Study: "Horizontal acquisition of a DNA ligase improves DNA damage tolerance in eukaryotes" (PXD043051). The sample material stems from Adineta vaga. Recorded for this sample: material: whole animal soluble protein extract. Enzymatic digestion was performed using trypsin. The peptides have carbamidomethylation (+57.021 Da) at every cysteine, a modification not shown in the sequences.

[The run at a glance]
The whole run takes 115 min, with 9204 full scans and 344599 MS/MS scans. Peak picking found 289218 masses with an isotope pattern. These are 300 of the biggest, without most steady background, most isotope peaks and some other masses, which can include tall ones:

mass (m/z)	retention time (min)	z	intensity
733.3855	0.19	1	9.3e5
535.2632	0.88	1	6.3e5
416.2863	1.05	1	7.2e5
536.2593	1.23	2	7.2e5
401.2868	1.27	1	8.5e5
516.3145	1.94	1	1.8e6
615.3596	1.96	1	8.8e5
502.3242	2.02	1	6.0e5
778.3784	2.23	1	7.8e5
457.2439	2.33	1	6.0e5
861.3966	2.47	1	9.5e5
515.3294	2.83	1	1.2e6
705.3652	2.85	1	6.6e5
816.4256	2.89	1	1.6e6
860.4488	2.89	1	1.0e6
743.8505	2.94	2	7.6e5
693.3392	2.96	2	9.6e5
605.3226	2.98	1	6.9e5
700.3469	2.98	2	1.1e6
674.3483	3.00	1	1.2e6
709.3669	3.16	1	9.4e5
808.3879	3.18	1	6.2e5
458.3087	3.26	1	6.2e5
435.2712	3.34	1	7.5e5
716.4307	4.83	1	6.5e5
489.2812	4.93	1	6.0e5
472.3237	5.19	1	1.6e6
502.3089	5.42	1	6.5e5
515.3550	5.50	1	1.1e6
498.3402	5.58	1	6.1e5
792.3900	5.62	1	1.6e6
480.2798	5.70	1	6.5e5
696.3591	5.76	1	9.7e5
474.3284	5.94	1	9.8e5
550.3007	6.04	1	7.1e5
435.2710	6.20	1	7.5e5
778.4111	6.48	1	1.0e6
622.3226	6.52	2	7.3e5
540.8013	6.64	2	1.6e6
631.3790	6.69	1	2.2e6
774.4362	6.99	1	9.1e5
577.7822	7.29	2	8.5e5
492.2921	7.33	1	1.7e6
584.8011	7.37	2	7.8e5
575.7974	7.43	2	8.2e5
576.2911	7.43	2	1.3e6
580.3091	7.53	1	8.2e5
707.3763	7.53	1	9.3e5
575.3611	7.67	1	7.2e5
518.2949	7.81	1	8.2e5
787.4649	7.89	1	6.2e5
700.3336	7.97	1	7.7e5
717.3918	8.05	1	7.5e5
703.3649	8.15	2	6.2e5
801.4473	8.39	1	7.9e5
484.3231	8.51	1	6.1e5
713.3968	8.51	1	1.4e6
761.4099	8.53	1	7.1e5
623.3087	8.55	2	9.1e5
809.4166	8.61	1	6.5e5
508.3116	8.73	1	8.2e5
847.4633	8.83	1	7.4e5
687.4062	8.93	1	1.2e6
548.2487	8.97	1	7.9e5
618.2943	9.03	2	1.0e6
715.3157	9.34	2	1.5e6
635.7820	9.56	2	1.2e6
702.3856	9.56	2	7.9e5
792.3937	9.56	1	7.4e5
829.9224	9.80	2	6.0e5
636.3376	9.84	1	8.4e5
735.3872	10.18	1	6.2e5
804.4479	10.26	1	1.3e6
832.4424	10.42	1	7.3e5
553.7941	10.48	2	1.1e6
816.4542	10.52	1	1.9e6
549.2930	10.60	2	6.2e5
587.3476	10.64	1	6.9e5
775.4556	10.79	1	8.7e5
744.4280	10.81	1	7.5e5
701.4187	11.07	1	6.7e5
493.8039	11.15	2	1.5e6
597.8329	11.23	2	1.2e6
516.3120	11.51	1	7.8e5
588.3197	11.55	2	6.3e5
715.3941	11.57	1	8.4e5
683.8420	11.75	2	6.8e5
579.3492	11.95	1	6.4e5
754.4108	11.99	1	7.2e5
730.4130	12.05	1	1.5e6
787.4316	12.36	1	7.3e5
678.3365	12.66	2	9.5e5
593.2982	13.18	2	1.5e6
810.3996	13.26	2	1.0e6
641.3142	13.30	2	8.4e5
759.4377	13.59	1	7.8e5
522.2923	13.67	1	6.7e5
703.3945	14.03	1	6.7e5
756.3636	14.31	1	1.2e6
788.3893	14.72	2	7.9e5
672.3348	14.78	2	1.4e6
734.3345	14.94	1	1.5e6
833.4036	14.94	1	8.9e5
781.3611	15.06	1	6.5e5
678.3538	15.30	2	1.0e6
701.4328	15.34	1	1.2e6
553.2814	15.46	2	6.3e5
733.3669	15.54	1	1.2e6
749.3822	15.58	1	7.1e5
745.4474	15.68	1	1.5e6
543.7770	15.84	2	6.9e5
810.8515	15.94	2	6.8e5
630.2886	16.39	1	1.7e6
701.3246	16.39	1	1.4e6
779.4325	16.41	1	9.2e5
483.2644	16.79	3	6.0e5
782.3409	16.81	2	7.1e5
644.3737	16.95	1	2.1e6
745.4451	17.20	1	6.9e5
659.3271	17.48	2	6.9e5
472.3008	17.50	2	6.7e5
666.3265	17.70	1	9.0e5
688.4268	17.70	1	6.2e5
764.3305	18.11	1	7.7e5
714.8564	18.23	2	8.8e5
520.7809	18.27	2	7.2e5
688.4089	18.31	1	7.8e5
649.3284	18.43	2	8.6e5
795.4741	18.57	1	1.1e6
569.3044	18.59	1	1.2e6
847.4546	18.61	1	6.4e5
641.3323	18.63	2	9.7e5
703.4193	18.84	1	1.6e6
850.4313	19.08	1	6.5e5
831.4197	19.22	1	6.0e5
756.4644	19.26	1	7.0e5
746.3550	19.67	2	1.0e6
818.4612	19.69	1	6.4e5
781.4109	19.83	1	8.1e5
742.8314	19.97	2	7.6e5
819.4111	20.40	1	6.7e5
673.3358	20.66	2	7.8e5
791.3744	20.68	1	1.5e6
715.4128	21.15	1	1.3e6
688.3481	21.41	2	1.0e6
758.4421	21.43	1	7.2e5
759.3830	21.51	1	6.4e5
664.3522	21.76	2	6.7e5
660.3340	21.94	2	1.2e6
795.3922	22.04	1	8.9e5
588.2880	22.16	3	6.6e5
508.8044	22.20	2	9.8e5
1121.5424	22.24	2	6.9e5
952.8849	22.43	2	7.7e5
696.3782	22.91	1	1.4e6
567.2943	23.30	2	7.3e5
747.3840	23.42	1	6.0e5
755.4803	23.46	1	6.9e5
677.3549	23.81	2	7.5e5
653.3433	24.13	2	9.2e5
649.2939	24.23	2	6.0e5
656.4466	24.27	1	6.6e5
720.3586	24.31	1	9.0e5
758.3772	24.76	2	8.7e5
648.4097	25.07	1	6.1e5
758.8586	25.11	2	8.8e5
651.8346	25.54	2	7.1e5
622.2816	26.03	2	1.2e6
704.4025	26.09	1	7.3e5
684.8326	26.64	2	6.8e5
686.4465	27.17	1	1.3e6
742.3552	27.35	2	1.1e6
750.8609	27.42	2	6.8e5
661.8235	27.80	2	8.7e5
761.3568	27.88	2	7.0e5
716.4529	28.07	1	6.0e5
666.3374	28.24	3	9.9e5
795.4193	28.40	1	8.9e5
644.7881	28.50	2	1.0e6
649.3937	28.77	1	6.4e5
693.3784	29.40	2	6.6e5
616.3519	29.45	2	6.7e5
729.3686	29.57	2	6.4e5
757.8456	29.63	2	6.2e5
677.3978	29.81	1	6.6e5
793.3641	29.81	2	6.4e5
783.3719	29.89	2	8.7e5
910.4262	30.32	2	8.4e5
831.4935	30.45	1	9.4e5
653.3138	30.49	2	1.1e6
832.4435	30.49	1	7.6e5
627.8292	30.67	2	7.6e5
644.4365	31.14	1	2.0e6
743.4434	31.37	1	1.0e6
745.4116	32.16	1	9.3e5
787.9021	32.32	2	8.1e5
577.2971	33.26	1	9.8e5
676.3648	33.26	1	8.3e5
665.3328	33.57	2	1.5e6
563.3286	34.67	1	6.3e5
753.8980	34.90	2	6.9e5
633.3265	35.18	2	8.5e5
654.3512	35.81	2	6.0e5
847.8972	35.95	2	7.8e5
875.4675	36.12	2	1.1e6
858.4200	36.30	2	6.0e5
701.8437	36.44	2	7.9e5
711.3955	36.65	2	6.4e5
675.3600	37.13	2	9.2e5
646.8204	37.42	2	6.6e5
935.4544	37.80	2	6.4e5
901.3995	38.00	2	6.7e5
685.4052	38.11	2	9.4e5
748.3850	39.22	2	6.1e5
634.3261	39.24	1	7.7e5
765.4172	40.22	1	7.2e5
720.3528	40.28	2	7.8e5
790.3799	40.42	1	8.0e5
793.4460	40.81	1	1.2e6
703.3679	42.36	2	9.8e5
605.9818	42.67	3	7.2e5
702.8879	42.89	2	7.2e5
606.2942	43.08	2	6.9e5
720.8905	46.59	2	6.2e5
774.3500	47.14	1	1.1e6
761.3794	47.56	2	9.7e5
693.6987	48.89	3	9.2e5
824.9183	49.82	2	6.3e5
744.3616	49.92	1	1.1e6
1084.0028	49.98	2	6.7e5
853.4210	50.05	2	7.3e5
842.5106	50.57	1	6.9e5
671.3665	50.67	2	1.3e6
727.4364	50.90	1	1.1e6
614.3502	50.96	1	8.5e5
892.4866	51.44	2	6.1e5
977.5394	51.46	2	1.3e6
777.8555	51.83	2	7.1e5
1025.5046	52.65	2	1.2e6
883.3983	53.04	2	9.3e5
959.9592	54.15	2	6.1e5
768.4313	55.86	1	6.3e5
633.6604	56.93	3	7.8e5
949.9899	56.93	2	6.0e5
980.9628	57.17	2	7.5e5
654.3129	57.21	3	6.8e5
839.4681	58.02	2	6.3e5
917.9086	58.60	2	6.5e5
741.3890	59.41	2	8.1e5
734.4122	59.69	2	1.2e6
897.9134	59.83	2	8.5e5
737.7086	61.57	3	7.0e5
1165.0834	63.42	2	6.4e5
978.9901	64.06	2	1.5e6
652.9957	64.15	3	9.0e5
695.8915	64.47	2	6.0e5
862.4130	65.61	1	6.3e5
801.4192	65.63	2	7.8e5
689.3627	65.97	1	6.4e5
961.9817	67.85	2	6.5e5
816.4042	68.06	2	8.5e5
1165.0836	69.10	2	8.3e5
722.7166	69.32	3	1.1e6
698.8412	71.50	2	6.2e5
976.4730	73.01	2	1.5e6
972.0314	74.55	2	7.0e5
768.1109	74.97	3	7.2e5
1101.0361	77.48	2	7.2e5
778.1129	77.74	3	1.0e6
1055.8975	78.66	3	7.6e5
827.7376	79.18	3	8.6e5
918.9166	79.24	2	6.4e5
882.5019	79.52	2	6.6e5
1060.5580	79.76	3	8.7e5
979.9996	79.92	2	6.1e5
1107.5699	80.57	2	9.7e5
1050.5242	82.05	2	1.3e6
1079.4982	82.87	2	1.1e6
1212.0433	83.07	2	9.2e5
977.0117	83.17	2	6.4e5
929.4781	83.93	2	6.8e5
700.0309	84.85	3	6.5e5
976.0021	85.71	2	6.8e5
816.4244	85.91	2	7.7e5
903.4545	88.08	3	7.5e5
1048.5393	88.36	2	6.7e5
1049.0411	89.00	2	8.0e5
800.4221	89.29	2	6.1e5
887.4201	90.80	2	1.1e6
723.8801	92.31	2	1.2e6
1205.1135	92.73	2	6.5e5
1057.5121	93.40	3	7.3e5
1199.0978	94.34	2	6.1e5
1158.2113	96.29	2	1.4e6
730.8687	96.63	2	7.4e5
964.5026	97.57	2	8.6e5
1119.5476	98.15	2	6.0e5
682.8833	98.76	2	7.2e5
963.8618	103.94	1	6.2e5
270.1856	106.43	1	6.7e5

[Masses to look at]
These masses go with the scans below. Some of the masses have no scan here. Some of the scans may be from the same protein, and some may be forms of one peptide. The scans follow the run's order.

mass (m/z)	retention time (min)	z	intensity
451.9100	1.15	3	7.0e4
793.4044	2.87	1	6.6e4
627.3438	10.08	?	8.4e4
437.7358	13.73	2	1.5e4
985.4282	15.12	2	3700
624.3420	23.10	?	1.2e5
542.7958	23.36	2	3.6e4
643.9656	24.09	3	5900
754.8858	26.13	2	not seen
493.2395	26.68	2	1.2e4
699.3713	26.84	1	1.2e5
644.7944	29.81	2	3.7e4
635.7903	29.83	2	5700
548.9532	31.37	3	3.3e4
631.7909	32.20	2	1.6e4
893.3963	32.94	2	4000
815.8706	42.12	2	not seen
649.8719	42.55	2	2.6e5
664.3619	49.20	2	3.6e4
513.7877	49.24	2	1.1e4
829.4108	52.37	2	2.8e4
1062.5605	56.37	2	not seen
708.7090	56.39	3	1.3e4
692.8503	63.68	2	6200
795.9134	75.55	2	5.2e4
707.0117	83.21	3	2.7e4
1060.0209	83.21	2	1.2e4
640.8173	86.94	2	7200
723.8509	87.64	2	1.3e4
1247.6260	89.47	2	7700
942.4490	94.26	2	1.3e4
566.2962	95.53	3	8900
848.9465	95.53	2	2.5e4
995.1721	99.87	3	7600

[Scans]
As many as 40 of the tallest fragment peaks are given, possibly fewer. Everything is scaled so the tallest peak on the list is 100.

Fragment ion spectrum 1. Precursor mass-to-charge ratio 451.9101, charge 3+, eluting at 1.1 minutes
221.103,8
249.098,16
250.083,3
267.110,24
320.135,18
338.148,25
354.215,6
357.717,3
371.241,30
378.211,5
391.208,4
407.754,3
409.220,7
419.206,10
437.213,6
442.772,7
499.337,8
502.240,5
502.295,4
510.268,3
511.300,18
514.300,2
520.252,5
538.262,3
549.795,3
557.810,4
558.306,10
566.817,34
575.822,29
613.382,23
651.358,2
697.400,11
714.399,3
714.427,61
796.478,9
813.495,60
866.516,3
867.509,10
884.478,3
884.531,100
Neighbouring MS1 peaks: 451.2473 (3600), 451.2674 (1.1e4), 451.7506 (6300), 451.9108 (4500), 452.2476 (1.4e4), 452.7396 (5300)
Marked peaks: none
ID: unknown

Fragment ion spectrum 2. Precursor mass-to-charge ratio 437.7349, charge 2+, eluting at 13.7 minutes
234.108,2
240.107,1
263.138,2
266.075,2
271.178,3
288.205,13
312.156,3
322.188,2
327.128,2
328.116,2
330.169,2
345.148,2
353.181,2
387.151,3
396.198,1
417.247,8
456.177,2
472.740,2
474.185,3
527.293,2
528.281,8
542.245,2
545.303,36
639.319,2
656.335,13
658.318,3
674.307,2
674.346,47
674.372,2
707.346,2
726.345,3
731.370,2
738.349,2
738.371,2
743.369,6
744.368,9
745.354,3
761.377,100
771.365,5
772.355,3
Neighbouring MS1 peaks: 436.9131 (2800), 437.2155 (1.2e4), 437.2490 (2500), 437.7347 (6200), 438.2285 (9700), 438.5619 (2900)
Marked peaks:
288.205 y2
417.247 y3
545.303 y4
674.346 y5
761.377 y6
330.169 b3
271.178 y2-NH3
527.293 y4-H2O
528.281 y4-NH3
656.335 y5-H2O
743.369 y6-H2O
312.156 b3-H2O
387.151 int(EQE)
474.185 int(SEQE)
ID: ISEQELR
How sure: favoured
Runners-up: LSEQEIR, outside chance

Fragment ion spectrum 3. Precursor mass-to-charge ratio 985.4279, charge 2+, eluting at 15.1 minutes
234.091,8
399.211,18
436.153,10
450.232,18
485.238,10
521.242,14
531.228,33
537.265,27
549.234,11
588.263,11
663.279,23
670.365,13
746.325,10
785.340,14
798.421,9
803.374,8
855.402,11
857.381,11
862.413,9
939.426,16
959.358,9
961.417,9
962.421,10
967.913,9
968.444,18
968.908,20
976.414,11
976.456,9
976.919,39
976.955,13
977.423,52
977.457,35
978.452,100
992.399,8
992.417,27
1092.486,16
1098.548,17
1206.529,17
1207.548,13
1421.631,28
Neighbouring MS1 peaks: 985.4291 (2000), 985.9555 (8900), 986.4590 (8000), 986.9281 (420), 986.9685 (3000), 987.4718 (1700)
Marked peaks:
450.232 y4
537.265 y5
978.452 y9
1092.486 y10
1206.529 y11
1421.631 y13
436.153 b4
549.234 b5
663.279 b6
992.417 b9
961.417 y9-NH3
531.228 b5-H2O
234.091 a2
521.242 a5
976.919 prec-NH3 2+
962.421 y9-NH3 13C
977.423 prec-NH3 2+ 13C
ID: CTSSINTNNPDQTSSSTR
How sure: probable
Runners-up: none in contention

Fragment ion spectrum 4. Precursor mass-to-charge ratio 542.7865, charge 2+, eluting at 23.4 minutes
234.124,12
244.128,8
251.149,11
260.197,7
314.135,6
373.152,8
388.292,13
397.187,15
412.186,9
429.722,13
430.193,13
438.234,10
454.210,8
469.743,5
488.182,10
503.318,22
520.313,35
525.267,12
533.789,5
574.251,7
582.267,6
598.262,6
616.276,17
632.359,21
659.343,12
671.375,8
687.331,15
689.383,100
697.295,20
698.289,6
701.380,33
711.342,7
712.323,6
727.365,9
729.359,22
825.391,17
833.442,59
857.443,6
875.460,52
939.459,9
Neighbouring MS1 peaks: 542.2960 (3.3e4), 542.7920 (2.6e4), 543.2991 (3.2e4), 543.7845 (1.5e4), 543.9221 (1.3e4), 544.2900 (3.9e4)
Marked peaks: none
ID: unknown

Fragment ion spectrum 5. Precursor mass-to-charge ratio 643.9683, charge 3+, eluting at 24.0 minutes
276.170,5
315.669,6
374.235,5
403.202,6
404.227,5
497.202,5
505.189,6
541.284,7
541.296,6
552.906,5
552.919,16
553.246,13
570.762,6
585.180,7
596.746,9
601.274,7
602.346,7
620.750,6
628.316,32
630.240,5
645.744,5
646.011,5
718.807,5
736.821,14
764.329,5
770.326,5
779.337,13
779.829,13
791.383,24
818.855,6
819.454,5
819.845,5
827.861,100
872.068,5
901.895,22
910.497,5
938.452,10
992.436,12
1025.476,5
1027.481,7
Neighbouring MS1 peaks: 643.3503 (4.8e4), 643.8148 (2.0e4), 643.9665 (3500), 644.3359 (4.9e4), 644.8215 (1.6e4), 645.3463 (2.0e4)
Marked peaks:
404.227 y3
541.284 y4
628.316 y5
791.383 y6
938.452 y7
1025.476 y8
570.762 y9 2+
779.337 y13 2+
827.861 y14 2+
276.170 b2
992.436 b9
770.326 y13-H2O 2+
818.855 y14-H2O 2+
630.240 int(PSESND)
ID: KFPSESNDSFYSHTQR
How sure: secure
Runners-up: none in contention

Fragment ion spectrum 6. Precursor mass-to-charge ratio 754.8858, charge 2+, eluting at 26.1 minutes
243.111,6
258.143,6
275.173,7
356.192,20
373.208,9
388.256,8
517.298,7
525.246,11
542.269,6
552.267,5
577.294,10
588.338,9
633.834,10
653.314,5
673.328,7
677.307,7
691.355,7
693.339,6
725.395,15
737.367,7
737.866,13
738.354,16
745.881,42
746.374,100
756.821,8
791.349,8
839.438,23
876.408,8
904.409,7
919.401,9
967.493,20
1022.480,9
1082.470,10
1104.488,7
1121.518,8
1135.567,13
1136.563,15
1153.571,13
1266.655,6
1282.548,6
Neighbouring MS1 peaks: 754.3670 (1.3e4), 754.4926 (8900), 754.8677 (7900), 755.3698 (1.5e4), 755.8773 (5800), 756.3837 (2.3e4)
Marked peaks:
275.173 y2
388.256 y3
517.298 y4
588.338 y5
725.395 y6
839.438 y7
967.493 y8
1153.571 y9
577.294 y9 2+
1266.655 y10
633.834 y10 2+
243.111 b2
356.192 b3
542.269 b4
1121.518 b9
258.143 y2-NH3
1135.567 y9-H2O
1136.563 y9-NH3
525.246 b4-NH3
653.314 b5-NH3
904.409 b7-NH3
1104.488 b9-NH3
673.328 b11-NH3 2+
745.881 prec-H2O 2+
746.374 prec-NH3 2+
ID: QNLWQNHAEIQK
How sure: secure
Runners-up: none in contention

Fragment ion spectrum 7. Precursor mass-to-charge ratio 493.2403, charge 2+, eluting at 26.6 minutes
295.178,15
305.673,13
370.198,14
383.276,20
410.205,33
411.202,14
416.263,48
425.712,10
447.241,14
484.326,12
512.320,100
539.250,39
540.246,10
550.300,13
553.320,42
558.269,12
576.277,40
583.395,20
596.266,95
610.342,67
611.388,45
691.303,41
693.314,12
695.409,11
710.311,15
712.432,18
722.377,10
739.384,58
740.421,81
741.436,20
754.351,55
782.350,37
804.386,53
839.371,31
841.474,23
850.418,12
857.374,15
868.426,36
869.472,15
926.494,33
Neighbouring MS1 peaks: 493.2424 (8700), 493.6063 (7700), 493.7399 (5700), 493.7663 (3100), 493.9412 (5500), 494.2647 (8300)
Marked peaks: none
ID: unknown

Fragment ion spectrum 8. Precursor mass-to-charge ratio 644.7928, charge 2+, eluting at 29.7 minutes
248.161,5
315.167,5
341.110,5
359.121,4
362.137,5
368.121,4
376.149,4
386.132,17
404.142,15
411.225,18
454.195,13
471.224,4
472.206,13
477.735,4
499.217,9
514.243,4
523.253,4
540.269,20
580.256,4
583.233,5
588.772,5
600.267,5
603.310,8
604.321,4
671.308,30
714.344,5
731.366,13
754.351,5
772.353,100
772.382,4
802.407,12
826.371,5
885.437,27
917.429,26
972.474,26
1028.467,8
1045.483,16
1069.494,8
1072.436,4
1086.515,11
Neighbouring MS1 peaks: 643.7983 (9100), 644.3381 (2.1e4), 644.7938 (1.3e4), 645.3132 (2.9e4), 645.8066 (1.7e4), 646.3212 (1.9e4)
Marked peaks:
248.161 y2
411.225 y3
540.269 y4
671.308 y5
772.353 y6
885.437 y7
972.474 y8
1086.515 y9
404.142 b4
754.351 y6-H2O
477.735 y8-H2O 2+
1069.494 y9-NH3
386.132 b4-H2O
499.217 b5-H2O
600.267 b6-H2O
376.149 a4
315.167 int(NSI)
362.137 int(TME)
ID: SDNSITMEYTK
How sure: secure
Runners-up: none in contention

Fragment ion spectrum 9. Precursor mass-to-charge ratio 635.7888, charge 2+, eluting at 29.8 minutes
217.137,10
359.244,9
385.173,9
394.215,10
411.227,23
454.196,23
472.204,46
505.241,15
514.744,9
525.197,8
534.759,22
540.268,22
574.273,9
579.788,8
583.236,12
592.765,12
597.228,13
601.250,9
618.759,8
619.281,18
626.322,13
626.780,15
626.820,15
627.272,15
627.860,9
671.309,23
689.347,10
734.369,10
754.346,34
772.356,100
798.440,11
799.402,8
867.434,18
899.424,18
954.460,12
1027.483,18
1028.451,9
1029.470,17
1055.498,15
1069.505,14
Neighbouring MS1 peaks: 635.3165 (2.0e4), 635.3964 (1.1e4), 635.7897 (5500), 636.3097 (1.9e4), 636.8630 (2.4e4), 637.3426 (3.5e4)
Relative to scan 8, the neutral mass is about 18.01 Da lighter. Recurring here: scan 8's y3, y4 and y5. Shifted by that mass: that scan's y6 to 754.346, y7 to 867.434, y8 to 954.460.
Marked peaks:
411.227 y3
540.268 y4
671.309 y5
754.346 y6
867.434 y7
954.460 y8
534.759 y9 2+
583.236 b6-NH3
626.780 prec-H2O 2+
627.272 prec-NH3 2+
ID: SDNSIT(-h2o)MEYTK
How sure: favoured
Runners-up: SDNS(-h2o)ITMEYTK, outside chance

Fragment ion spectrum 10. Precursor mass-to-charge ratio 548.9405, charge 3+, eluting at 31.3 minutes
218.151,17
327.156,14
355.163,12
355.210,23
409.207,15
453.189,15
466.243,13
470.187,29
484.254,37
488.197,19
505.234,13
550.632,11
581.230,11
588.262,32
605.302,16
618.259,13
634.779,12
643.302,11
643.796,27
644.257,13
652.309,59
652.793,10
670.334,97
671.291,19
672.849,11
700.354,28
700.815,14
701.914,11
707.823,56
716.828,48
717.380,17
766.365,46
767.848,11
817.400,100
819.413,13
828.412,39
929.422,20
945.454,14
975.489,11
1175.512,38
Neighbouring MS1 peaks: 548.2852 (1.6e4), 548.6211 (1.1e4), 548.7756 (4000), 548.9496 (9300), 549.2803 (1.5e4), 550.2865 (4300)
Marked peaks:
218.151 y2
355.210 y3
484.254 y4
670.334 y5
817.400 y6
409.207 y6 2+
945.454 y7
1175.512 y9
588.262 y9 2+
652.309 y10 2+
716.828 y11 2+
766.365 y12 2+
700.354 b6
828.412 b7
975.489 b8
466.243 y4-H2O
327.156 y5-NH3 2+
643.302 y10-H2O 2+
643.796 y10-NH3 2+
707.823 y11-H2O 2+
453.189 int(WEH)
488.197 int(EKN(deam)D)
ID: LVEKN(deam)DQFWEHAK
How sure: probable
Runners-up: none in contention

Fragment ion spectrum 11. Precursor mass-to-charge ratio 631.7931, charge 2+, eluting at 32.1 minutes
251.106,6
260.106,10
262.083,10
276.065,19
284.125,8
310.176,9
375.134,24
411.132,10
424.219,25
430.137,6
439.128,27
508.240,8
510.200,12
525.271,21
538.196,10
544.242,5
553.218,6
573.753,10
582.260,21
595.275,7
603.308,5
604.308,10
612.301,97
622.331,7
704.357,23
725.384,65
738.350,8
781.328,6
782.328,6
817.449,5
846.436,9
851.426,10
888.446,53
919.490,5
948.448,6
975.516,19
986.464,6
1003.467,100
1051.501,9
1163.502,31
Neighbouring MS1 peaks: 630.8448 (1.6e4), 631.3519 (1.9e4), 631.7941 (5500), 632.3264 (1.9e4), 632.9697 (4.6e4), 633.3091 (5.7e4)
Marked peaks:
310.176 y2
424.219 y3
525.271 y4
612.301 y5
725.384 y6
888.446 y7
1003.467 y8
1163.502 y9
582.260 y9 2+
260.106 b2
375.134 b3
538.196 b4
508.240 y4-NH3
595.275 y5-NH3
510.200 a4
276.065 int(CD)
439.128 int(CDY)
ID: VCDYISTNYK
How sure: secure
Runners-up: none in contention

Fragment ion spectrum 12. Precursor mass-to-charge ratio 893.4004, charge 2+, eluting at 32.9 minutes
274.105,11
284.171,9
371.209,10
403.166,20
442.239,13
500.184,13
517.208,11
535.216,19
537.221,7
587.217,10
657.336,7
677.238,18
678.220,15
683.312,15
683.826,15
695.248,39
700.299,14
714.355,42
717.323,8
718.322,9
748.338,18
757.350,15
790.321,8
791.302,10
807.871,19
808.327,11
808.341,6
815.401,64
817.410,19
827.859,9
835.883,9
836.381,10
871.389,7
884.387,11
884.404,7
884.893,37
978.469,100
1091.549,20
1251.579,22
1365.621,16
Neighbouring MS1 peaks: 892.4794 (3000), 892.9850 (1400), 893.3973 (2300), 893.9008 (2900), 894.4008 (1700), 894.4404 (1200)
Marked peaks:
284.171 y2
371.209 y3
442.239 y4
657.336 y6
714.355 y7
815.401 y8
978.469 y9
1091.549 y10
1251.579 y11
1365.621 y12
683.312 y12 2+
835.883 y15 2+
274.105 b3
535.216 b5
695.248 b6
808.327 b7
748.338 y13-NH3 2+
403.166 b4-H2O
517.208 b5-H2O
677.238 b6-H2O
678.220 b6-NH3
790.321 b7-H2O
791.302 b7-NH3
884.387 prec-H2O 2+
884.893 prec-NH3 2+
836.381 y15 2+ 13C
ID: DGTFNCIYTGNTASHK
How sure: secure
Runners-up: none in contention

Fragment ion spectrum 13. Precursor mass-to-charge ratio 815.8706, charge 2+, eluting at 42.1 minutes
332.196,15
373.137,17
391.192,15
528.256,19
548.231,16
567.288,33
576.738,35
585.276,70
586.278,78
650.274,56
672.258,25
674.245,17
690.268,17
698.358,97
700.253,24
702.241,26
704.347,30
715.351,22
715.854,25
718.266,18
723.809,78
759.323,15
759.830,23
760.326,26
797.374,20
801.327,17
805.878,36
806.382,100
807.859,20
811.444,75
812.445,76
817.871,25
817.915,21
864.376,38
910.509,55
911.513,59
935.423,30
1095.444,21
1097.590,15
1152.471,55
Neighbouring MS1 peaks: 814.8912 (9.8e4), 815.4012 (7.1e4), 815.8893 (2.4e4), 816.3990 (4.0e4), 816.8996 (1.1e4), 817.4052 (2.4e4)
Marked peaks:
567.288 y4
704.347 y5
864.376 y6
935.423 y7
1095.444 y8
548.231 y8 2+
1152.471 y9
576.738 y9 2+
650.274 y10 2+
723.809 y11 2+
759.323 y12 2+
332.196 b3
759.830 y12 2+ 13C
760.326 y12 2+ 13C2
ID: LAFFGCACHYTQR
How sure: secure
Runners-up: none in contention
Probably co-isolated: EAGCNWVILGHSER [z=2] - y3 391.192, y4 528.256, y5 585.276, y6 698.358, b6 718.266, y7 811.444, y8 910.509

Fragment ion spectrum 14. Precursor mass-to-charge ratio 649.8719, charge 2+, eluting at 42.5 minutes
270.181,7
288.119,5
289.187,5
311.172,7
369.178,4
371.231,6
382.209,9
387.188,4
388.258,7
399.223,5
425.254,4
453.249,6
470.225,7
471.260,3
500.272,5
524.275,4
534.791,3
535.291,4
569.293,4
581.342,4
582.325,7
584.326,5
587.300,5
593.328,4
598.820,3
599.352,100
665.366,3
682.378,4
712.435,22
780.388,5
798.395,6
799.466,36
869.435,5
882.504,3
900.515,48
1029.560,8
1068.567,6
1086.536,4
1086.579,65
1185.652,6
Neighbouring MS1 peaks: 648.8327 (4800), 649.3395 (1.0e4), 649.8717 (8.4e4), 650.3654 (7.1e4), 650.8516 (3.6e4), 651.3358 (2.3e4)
Marked peaks:
599.352 y5
712.435 y6
1185.652 y11
593.328 y11 2+
387.188 b4
500.272 b5
587.300 b6
581.342 y5-H2O
582.325 y5-NH3
584.326 y11-H2O 2+
369.178 b4-H2O
569.293 b6-H2O
682.378 b7-H2O
ID: LGTDLSIVIDPR
How sure: favoured
Runners-up: none in contention

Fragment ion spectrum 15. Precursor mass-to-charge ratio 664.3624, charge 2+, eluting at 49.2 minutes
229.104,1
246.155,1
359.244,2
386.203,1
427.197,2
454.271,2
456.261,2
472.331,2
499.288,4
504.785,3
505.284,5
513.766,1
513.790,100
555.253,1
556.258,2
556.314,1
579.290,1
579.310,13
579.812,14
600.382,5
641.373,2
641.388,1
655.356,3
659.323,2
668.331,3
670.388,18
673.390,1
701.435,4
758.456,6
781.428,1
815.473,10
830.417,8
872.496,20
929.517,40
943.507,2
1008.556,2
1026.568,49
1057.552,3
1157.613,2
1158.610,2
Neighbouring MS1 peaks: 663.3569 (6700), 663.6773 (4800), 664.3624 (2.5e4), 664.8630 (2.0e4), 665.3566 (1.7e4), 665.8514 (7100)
Marked peaks:
246.155 y2
359.244 y3
472.331 y4
600.382 y5
701.435 y6
758.456 y7
815.473 y8
872.496 y9
929.517 y10
1026.568 y11
513.790 y11 2+
1157.613 y12
579.310 y12 2+
456.261 y10-H2O 2+
1008.556 y11-H2O
504.785 y11-H2O 2+
505.284 y11-NH3 2+
655.356 prec-H2O 2+
427.197 int(PGGGGT)
579.812 y12 2+ 13C
1158.610 y12 13C
ID: GIMPGGGGTQLLAR
How sure: secure
Runners-up: none in contention

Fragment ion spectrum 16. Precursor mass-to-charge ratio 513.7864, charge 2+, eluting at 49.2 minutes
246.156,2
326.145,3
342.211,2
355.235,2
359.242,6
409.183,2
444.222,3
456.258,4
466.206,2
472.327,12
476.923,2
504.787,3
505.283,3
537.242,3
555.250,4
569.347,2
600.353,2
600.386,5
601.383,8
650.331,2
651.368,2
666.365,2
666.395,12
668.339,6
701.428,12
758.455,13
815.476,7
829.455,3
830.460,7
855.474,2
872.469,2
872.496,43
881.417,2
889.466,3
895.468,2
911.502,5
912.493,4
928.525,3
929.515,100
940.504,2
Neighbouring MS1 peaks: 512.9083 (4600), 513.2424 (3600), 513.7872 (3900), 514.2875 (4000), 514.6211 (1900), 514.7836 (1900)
Against scan 15, the neutral mass is about 301.15 Da lighter. The peaks in common include scan 15's y3, y4, y5, y6, y7, y8, y9 and y10.
Marked peaks:
246.156 y2
359.242 y3
472.327 y4
600.386 y5
701.428 y6
758.455 y7
815.476 y8
872.496 y9
929.515 y10
326.145 b5
555.250 b7
668.339 b8
342.211 y3-NH3
855.474 y9-NH3
911.502 y10-H2O
912.493 y10-NH3
456.258 y10-H2O 2+
409.183 b6-H2O
537.242 b7-H2O
650.331 b8-H2O
504.787 prec-H2O 2+
505.283 prec-NH3 2+
355.235 int(QLL)
ID: PGGGGTQLLAR
How sure: secure
Runners-up: none in contention

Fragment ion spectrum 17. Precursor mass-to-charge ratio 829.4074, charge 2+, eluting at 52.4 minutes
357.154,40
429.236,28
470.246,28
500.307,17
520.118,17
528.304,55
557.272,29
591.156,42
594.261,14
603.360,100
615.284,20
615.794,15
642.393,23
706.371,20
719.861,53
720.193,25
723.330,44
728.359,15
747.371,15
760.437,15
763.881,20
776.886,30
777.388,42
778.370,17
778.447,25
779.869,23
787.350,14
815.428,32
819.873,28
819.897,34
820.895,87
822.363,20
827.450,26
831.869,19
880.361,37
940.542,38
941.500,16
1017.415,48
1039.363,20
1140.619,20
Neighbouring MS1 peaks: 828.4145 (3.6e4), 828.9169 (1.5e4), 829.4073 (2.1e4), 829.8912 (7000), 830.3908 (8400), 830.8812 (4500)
Marked peaks:
357.154 y3
557.272 y5
880.361 y7
1017.415 y8
615.284 y10 2+
723.330 y12 2+
779.869 y13 2+
429.236 b4
528.304 b5
778.447 b7
941.500 b8
719.861 b12 2+
776.886 b13 2+
760.437 b7-H2O
500.307 a5
820.895 prec-NH3 2+
777.388 b13 2+ 13C
ID: VLTDVLHYCSLHNS
How sure: secure
Runners-up: none in contention

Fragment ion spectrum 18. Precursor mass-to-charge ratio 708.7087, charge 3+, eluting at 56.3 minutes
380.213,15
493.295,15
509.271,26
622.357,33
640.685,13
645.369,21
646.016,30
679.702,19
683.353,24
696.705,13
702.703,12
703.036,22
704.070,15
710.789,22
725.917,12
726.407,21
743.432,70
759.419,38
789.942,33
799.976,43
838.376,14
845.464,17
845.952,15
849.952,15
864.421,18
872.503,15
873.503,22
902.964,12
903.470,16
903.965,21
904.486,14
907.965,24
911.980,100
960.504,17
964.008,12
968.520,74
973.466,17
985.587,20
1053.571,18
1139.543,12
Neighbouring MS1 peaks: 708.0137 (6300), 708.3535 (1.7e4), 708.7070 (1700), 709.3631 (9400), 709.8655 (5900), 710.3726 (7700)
Marked peaks:
509.271 y4
622.357 y5
759.419 y6
380.213 y6 2+
872.503 y7
985.587 y8
493.295 y8 2+
725.917 y12 2+
789.942 y13 2+
911.980 y15 2+
968.520 y16 2+
646.016 y16 3+
679.702 y17 3+
1139.543 b10
683.353 b12 2+
845.464 y14-H2O 2+
845.952 y14-NH3 2+
902.964 y15-H2O 2+
903.470 y15-NH3 2+
849.952 b15-H2O 2+
702.703 prec-H2O 3+
703.036 prec-NH3 3+
903.965 y15-NH3 2+ 13C
ID: STIDEQNHTILIHLTNFK
How sure: secure
Runners-up: none in contention

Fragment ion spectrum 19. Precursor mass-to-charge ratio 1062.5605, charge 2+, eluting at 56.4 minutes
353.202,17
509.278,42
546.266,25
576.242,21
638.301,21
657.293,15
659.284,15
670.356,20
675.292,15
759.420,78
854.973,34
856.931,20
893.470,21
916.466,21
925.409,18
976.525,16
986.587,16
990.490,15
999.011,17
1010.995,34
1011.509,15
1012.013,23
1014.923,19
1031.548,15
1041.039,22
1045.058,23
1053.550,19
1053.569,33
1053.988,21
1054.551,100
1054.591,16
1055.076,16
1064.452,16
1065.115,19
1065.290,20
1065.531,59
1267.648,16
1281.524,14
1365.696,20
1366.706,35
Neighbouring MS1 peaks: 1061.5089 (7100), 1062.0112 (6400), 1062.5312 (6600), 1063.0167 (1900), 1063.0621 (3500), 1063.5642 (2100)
Marked peaks:
509.278 y4
759.420 y6
925.409 b8
1365.696 b12
1053.550 prec-H2O 2+
ID: STIDEQNHTILIHLTNFK
How sure: uncertain
Runners-up: none in contention

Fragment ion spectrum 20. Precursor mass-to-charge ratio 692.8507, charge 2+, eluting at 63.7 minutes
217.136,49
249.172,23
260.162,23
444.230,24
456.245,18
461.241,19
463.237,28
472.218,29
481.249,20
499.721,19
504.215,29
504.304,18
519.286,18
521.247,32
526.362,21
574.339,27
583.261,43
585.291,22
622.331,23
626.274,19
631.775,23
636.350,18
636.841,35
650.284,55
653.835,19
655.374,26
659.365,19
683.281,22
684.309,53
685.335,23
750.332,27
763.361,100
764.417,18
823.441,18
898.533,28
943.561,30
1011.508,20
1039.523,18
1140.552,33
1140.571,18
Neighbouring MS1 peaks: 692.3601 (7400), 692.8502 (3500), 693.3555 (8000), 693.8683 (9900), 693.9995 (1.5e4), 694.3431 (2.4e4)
Marked peaks:
521.247 y4
650.284 y5
763.361 y6
1039.523 y8
1140.552 y9
622.331 b5
504.215 y4-NH3
217.136 a2
519.286 int(YLIE)
ID: MITYLIEMENK
How sure: favoured
Runners-up: none in contention

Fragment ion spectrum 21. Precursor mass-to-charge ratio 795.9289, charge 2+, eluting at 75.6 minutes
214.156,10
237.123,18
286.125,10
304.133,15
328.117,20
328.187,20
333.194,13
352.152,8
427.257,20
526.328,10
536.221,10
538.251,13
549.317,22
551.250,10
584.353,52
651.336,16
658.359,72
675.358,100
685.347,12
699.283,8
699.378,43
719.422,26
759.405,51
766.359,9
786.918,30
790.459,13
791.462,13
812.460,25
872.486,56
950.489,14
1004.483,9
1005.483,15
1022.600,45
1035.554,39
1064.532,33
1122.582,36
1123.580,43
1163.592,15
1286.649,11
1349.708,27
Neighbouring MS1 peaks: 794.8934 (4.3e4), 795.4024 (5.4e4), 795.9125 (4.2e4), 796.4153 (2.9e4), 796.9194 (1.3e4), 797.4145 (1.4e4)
Marked peaks:
584.353 y6
699.378 y7
812.460 y8
1022.600 y10
1349.708 y13
675.358 y13 2+
551.250 b5-H2O
214.156 a2
786.918 prec-H2O 2+
328.117 int(PDD)
538.251 int(PDDPL)
651.336 int(PDDPLI)
ID: QIPDDPLIDPLAAGR
How sure: probable
Runners-up: none in contention

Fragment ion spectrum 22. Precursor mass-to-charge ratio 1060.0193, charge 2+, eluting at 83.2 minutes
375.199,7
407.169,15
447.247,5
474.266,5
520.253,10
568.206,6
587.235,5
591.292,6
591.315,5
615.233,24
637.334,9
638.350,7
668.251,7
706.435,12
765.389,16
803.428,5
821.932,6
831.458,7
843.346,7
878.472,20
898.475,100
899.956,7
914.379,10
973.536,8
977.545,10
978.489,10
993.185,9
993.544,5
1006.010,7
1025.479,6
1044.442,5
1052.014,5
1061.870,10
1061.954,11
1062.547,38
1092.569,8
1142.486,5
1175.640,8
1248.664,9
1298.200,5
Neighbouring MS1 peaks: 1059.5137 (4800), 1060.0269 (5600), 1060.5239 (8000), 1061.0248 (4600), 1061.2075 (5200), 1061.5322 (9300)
Marked peaks:
878.472 y7
977.545 y8
1092.569 y9
898.475 y16 2+
978.489 y17 2+
615.233 b5
843.346 b7
914.379 b8
1142.486 b10
587.235 a5
407.169 int(PGHD)
520.253 int(PGHDL)
591.292 int(PGHDLA)
ID: YCPGHDLAIDVTQFVAE(me)R(me)
How sure: outside chance
Runners-up: none in contention

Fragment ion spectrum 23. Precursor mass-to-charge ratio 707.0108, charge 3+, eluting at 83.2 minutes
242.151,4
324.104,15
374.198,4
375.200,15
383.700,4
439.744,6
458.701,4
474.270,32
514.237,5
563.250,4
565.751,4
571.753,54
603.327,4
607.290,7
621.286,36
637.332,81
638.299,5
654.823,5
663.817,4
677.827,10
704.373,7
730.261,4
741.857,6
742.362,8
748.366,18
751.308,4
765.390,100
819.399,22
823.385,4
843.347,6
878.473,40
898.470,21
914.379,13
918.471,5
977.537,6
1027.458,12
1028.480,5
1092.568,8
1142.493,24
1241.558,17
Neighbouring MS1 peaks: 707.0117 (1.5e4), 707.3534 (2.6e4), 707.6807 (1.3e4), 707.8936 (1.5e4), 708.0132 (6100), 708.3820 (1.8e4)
Marked peaks:
878.473 y7
439.744 y7 2+
977.537 y8
1092.568 y9
603.327 y10 2+
898.470 y16 2+
324.104 b2
730.261 b6
843.347 b7
914.379 b8
1027.458 b9
514.237 b9 2+
1142.493 b10
571.753 b10 2+
1241.558 b11
621.286 b11 2+
375.200 int(QFV)
ID: YCPGHDLAIDVTQFVAE(me)R(me)
How sure: outside chance
Runners-up: none in contention

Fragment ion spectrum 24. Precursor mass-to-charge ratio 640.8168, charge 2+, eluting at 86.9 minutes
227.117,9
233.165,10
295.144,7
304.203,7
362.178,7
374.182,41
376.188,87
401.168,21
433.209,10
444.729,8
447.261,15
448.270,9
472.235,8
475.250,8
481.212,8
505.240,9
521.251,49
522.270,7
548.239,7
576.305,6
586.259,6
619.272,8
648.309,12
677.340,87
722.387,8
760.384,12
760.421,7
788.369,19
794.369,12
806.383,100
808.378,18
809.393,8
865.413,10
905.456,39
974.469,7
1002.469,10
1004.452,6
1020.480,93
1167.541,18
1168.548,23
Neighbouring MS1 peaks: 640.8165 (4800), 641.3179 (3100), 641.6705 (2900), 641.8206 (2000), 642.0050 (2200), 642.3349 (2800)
Marked peaks:
227.117 y2
374.182 y3
521.251 y4
677.340 y6
806.383 y7
905.456 y8
1020.480 y9
1167.541 y10
376.188 b3
475.250 b4
760.384 b7
788.369 y7-H2O
1002.469 y9-H2O
233.165 a2
447.261 a4
295.144 int(FF)
401.168 int(DVEG)
433.209 int(EGVF)
1168.548 y10 13C
ID: LFDVEGVFFAH
How sure: secure
Runners-up: none in contention

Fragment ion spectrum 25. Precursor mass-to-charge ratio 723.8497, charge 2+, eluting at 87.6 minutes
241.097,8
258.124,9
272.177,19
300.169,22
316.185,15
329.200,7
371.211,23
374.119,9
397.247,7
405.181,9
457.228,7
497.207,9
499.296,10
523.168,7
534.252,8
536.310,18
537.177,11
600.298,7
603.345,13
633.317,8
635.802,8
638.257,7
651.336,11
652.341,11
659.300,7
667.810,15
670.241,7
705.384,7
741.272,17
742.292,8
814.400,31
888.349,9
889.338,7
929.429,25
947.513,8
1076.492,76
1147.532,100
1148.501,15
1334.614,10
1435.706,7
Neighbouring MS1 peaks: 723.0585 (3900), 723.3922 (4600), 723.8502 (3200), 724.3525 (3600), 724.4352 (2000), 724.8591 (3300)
Marked peaks:
536.310 y4
651.336 y5
814.400 y6
929.429 y7
1076.492 y8
1147.532 y9
300.169 b2
371.211 b3
272.177 a2
258.124 int(WA)
497.207 int(AFDY)
523.168 int(DYDE)
ID: IWAFDYDEFLK
How sure: secure
Runners-up: none in contention

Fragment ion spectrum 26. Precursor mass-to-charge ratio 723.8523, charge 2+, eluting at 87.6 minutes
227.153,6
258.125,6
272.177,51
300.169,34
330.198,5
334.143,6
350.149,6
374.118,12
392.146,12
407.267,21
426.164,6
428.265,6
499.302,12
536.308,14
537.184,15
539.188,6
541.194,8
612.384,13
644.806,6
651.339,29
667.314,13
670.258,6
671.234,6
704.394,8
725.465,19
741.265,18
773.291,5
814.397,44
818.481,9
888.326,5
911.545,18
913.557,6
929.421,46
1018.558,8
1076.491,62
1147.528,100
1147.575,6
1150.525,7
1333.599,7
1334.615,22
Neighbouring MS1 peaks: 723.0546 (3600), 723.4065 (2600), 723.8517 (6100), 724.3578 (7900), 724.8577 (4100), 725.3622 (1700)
The same precursor as scan 25 and at about the same time. Shared peaks include scan 25's b2, y4, y5, y6, y7, y8 and y9.
Marked peaks:
407.267 y3
536.308 y4
651.339 y5
814.397 y6
929.421 y7
1076.491 y8
1147.528 y9
1333.599 y10
667.314 y10 2+
300.169 b2
272.177 a2
258.125 int(WA)
392.146 int(DEF)
426.164 int(FDY)
541.194 int(FDYD)
ID: IWAFDYDEFLK
How sure: secure
Runners-up: none in contention

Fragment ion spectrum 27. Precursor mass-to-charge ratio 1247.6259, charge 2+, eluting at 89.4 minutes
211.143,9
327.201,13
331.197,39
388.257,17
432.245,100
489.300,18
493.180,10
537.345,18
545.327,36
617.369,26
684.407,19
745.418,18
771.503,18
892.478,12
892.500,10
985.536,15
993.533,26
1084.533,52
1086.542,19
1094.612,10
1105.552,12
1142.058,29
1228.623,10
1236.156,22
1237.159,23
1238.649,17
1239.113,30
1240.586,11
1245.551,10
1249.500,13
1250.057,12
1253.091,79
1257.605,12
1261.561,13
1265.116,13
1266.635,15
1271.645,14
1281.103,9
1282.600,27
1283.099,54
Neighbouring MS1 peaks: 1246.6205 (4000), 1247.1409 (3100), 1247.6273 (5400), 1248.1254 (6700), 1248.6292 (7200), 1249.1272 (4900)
Marked peaks:
331.197 y3
432.245 y4
545.327 y5
771.503 y7
1094.612 y9
1266.635 y11
1084.533 y19 2+
327.201 b3
537.345 b5
684.407 b6
985.536 b9
1228.623 b11
1239.113 prec-NH3 2+
211.143 int(PI)
ID: LVNPIFDSVNEGDCYLLITPSK
How sure: probable
Runners-up: none in contention

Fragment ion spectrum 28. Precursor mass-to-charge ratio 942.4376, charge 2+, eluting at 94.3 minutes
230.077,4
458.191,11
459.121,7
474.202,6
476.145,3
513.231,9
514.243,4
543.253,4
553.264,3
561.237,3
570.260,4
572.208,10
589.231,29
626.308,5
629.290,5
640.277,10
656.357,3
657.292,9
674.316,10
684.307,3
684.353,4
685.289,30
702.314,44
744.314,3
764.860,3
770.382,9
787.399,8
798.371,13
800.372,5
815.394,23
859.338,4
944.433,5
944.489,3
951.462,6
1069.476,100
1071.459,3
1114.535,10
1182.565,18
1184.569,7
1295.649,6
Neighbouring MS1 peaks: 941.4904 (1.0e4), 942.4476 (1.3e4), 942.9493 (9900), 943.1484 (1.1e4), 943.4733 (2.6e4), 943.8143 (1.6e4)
Marked peaks:
629.290 y4
744.314 y5
859.338 y6
1069.476 y8
1182.565 y9
1295.649 y10
458.191 b4
589.231 b5
702.314 b6
815.394 b7
572.208 b5-NH3
684.307 b6-H2O
685.289 b6-NH3
798.371 b7-NH3
561.237 a5
674.316 a6
787.399 a7
230.077 int(DN)
474.202 int(NDML)
476.145 int(DNDM)
ID: LDNDMLIPLDDFCFR
How sure: secure
Runners-up: none in contention

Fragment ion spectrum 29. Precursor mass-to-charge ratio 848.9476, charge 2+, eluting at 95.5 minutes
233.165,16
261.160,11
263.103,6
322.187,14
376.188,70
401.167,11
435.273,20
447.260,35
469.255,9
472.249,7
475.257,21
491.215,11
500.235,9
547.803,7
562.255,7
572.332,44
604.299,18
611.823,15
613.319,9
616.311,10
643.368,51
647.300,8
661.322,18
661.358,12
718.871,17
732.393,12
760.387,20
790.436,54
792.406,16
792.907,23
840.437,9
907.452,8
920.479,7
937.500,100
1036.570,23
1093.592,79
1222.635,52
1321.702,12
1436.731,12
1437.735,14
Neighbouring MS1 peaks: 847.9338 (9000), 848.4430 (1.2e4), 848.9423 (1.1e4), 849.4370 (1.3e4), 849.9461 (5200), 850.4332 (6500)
Relative to scan 24, the neutral mass is about 416.26 Da heavier. The peaks in common include that scan's b3, b4 and b7. Moved by the same mass: that scan's y2 to 643.368 (y5 here), y3 to 790.436 (y6 here), y4 to 937.500 (y7 here), y6 to 1093.592 (y9 here), y7 to 1222.635 (y10 here).
Marked peaks:
322.187 y2
435.273 y3
572.332 y4
643.368 y5
790.436 y6
937.500 y7
469.255 y7 2+
1036.570 y8
1093.592 y9
1222.635 y10
611.823 y10 2+
1321.702 y11
661.358 y11 2+
1436.731 y12
718.871 y12 2+
792.406 y13 2+
261.160 b2
376.188 b3
475.257 b4
604.299 b5
661.322 b6
760.387 b7
907.452 b8
920.479 y7-NH3
233.165 a2
447.260 a4
732.393 a7
840.437 prec-NH3 2+
263.103 int(FD)
401.167 int(DVEG)
491.215 int(FDVE)
792.907 y13 2+ 13C
1437.735 y12 13C
ID: LFDVEGVFFAHLFR
How sure: secure
Runners-up: none in contention

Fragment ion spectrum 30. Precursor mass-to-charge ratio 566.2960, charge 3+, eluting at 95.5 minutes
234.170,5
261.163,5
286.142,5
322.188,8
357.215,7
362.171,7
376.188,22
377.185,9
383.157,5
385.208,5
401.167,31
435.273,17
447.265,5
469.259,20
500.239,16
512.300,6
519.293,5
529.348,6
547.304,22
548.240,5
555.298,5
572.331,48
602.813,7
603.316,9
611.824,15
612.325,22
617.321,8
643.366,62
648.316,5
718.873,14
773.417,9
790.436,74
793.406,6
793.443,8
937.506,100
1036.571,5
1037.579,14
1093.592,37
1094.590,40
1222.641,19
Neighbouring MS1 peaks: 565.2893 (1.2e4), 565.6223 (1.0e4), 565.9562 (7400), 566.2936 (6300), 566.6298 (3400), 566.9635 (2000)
Same neutral mass as scan 29, at another charge and at about the same time. Shared peaks include scan 29's y6, y7, y7 2+, y8, y9, y10, y10 2+ and y12 2+.
Marked peaks:
322.188 y2
435.273 y3
572.331 y4
643.366 y5
790.436 y6
937.506 y7
469.259 y7 2+
1036.571 y8
1093.592 y9
547.304 y9 2+
1222.641 y10
611.824 y10 2+
718.873 y12 2+
261.163 b2
376.188 b3
555.298 y4-NH3
773.417 y6-NH3
602.813 y10-H2O 2+
603.316 y10-NH3 2+
286.142 int(VEG)
362.171 int(FDV)
385.208 int(VEGV)
401.167 int(DVEG)
612.325 y10 2+ 13C
1094.590 y9 13C
ID: LFDVEGVFFAHLFR
How sure: probable
Runners-up: none in contention

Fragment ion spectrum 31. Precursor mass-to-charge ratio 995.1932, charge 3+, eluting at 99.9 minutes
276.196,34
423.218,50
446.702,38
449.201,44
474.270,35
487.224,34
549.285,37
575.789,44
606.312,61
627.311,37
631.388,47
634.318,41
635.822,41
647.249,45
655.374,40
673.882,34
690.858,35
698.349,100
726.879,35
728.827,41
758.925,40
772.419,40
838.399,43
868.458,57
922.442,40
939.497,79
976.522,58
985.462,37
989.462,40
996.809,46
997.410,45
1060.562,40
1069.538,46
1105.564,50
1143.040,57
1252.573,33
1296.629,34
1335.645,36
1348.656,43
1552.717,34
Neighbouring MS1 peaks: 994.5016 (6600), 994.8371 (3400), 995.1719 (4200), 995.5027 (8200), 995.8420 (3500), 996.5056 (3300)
Marked peaks:
976.522 y8
1105.564 y9
627.311 b6
698.349 b7
868.458 b9
939.497 b10
ID: AQIAENAGLAQEALAALAATENFAEINLR
How sure: uncertain
Runners-up: none in contention

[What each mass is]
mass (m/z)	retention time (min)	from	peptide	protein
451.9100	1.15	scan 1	no label	-
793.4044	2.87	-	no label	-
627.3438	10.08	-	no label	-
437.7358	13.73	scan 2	ISEQELR (I or L uncertain)	HP domain-containing protein (A0A815N865)
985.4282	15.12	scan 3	CTSSINTNNPDQTSSSTR	Fibronectin type-III domain-containing protein (B3G4K7)
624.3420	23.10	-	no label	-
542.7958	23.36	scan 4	no label	-
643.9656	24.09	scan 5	KFPSESNDSFYSHTQR	XRCC4 N-terminal domain-containing protein (A0A819AUB8)
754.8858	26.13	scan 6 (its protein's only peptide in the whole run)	QNLWQNHAEIQK	Uncharacterized protein (A0A815N651) (rests on one peptide)
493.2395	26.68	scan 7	no label	-
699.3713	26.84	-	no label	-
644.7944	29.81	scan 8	SDNSITMEYTK	Proteasome inhibitor PI31 subunit (A0A814NS09)
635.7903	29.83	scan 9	SDNSIT(-h2o)MEYTK (uncertain)	Proteasome inhibitor PI31 subunit (A0A814NS09), if the peptide is right
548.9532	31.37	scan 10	LVEKN(deam)DQFWEHAK	Lipoxygenase domain-containing protein (A0A815ND35)
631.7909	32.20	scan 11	VCDYISTNYK	Lipoxygenase domain-containing protein (A0A815ND35)
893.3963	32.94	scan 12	DGTFNCIYTGNTASHK	Fibronectin type-III domain-containing protein (B3G4K7)
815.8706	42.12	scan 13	LAFFGCACHYTQR	Lipoxygenase domain-containing protein (A0A815ND35)
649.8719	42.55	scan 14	LGTDLSIVIDPR (uncertain)	-
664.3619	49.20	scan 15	GIMPGGGGTQLLAR	inorganic diphosphatase (A0A815TAY6)
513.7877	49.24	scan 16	PGGGGTQLLAR	inorganic diphosphatase (A0A815TAY6)
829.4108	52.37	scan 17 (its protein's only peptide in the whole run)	VLTDVLHYCSLHNS	ARID domain-containing protein (A0A813Z7L2) (rests on one peptide)
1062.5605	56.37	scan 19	STIDEQNHTILIHLTNFK (uncertain)	XRCC4 N-terminal domain-containing protein (A0A819AUB8), if the peptide is right
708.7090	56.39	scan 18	STIDEQNHTILIHLTNFK	XRCC4 N-terminal domain-containing protein (A0A819AUB8)
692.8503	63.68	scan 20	MITYLIEMENK (uncertain)	Fibronectin type-III domain-containing protein (B3G4K7), if the peptide is right
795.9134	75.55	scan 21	QIPDDPLIDPLAAGR	Proteasome inhibitor PI31 subunit (A0A814NS09)
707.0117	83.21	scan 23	YCPGHDLAIDVTQFVAE(me)R(me) (only a guess)	a variant or close relative of Lipoxygenase domain-containing protein (A0A815ND35), if the peptide is right
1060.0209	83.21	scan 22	YCPGHDLAIDVTQFVAE(me)R(me) (only a guess)	a variant or close relative of Lipoxygenase domain-containing protein (A0A815ND35), if the peptide is right
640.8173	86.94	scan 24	LFDVEGVFFAH	Proteasome inhibitor PI31 subunit (A0A814NS09)
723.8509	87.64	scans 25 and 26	IWAFDYDEFLK	Lipoxygenase domain-containing protein (A0A815ND35)
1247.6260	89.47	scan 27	LVNPIFDSVNEGDCYLLITPSK	HP domain-containing protein (A0A815N865)
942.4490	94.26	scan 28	LDNDMLIPLDDFCFR	HP domain-containing protein (A0A815N865)
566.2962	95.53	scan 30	LFDVEGVFFAHLFR	Proteasome inhibitor PI31 subunit (A0A814NS09)
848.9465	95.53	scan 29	LFDVEGVFFAHLFR	Proteasome inhibitor PI31 subunit (A0A814NS09)
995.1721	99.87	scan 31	AQIAENAGLAQEALAALAATENFAEINLR (uncertain)	HP domain-containing protein (A0A815N865), if the peptide is right

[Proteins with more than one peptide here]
- Scans 2, 27 and 28: 3 peptides of HP domain-containing protein (XAT740_LOCUS35917, A0A815N865, Adineta ricciae). These scans cover residues 12-18, 84-105 and 197-211 of its 872 residues. Scan 31 may belong here too.
- Scans 3 and 12: 2 peptides of Fibronectin type-III domain-containing protein (B3G4K7, Adineta vaga). These scans cover residues 544-561 and 573-588 of its 945 residues. Scan 20 may belong here too.
- Scans 5 and 18: 2 peptides of XRCC4 N-terminal domain-containing protein (JYZ213_LOCUS35766, A0A819AUB8, Adineta steineri). These scans cover residues 27-44 and 62-77 of its 193 residues. Scan 19 may belong here too.
- Scans 8, 21, 24, 29 and 30: 4 peptides of Proteasome inhibitor PI31 subunit (EDS130_LOCUS19695, A0A814NS09, Adineta ricciae). These scans cover residues 57-67, 76-89 and 172-186 of its 279 residues. Scan 9 may belong here too.
- Scans 10, 11, 13, 25 and 26: 4 peptides of Lipoxygenase domain-containing protein (EDS130_LOCUS38571, A0A815ND35, Adineta ricciae). These scans cover residues 845-857, 921-933 and 1007-1027 of its 1258 residues. Scans 22 and 23 may belong here too.
- Scans 15 and 16: 2 peptides of inorganic diphosphatase (EDS130_LOCUS42647, A0A815TAY6, Adineta ricciae). These scans cover residues 542-555 of its 664 residues.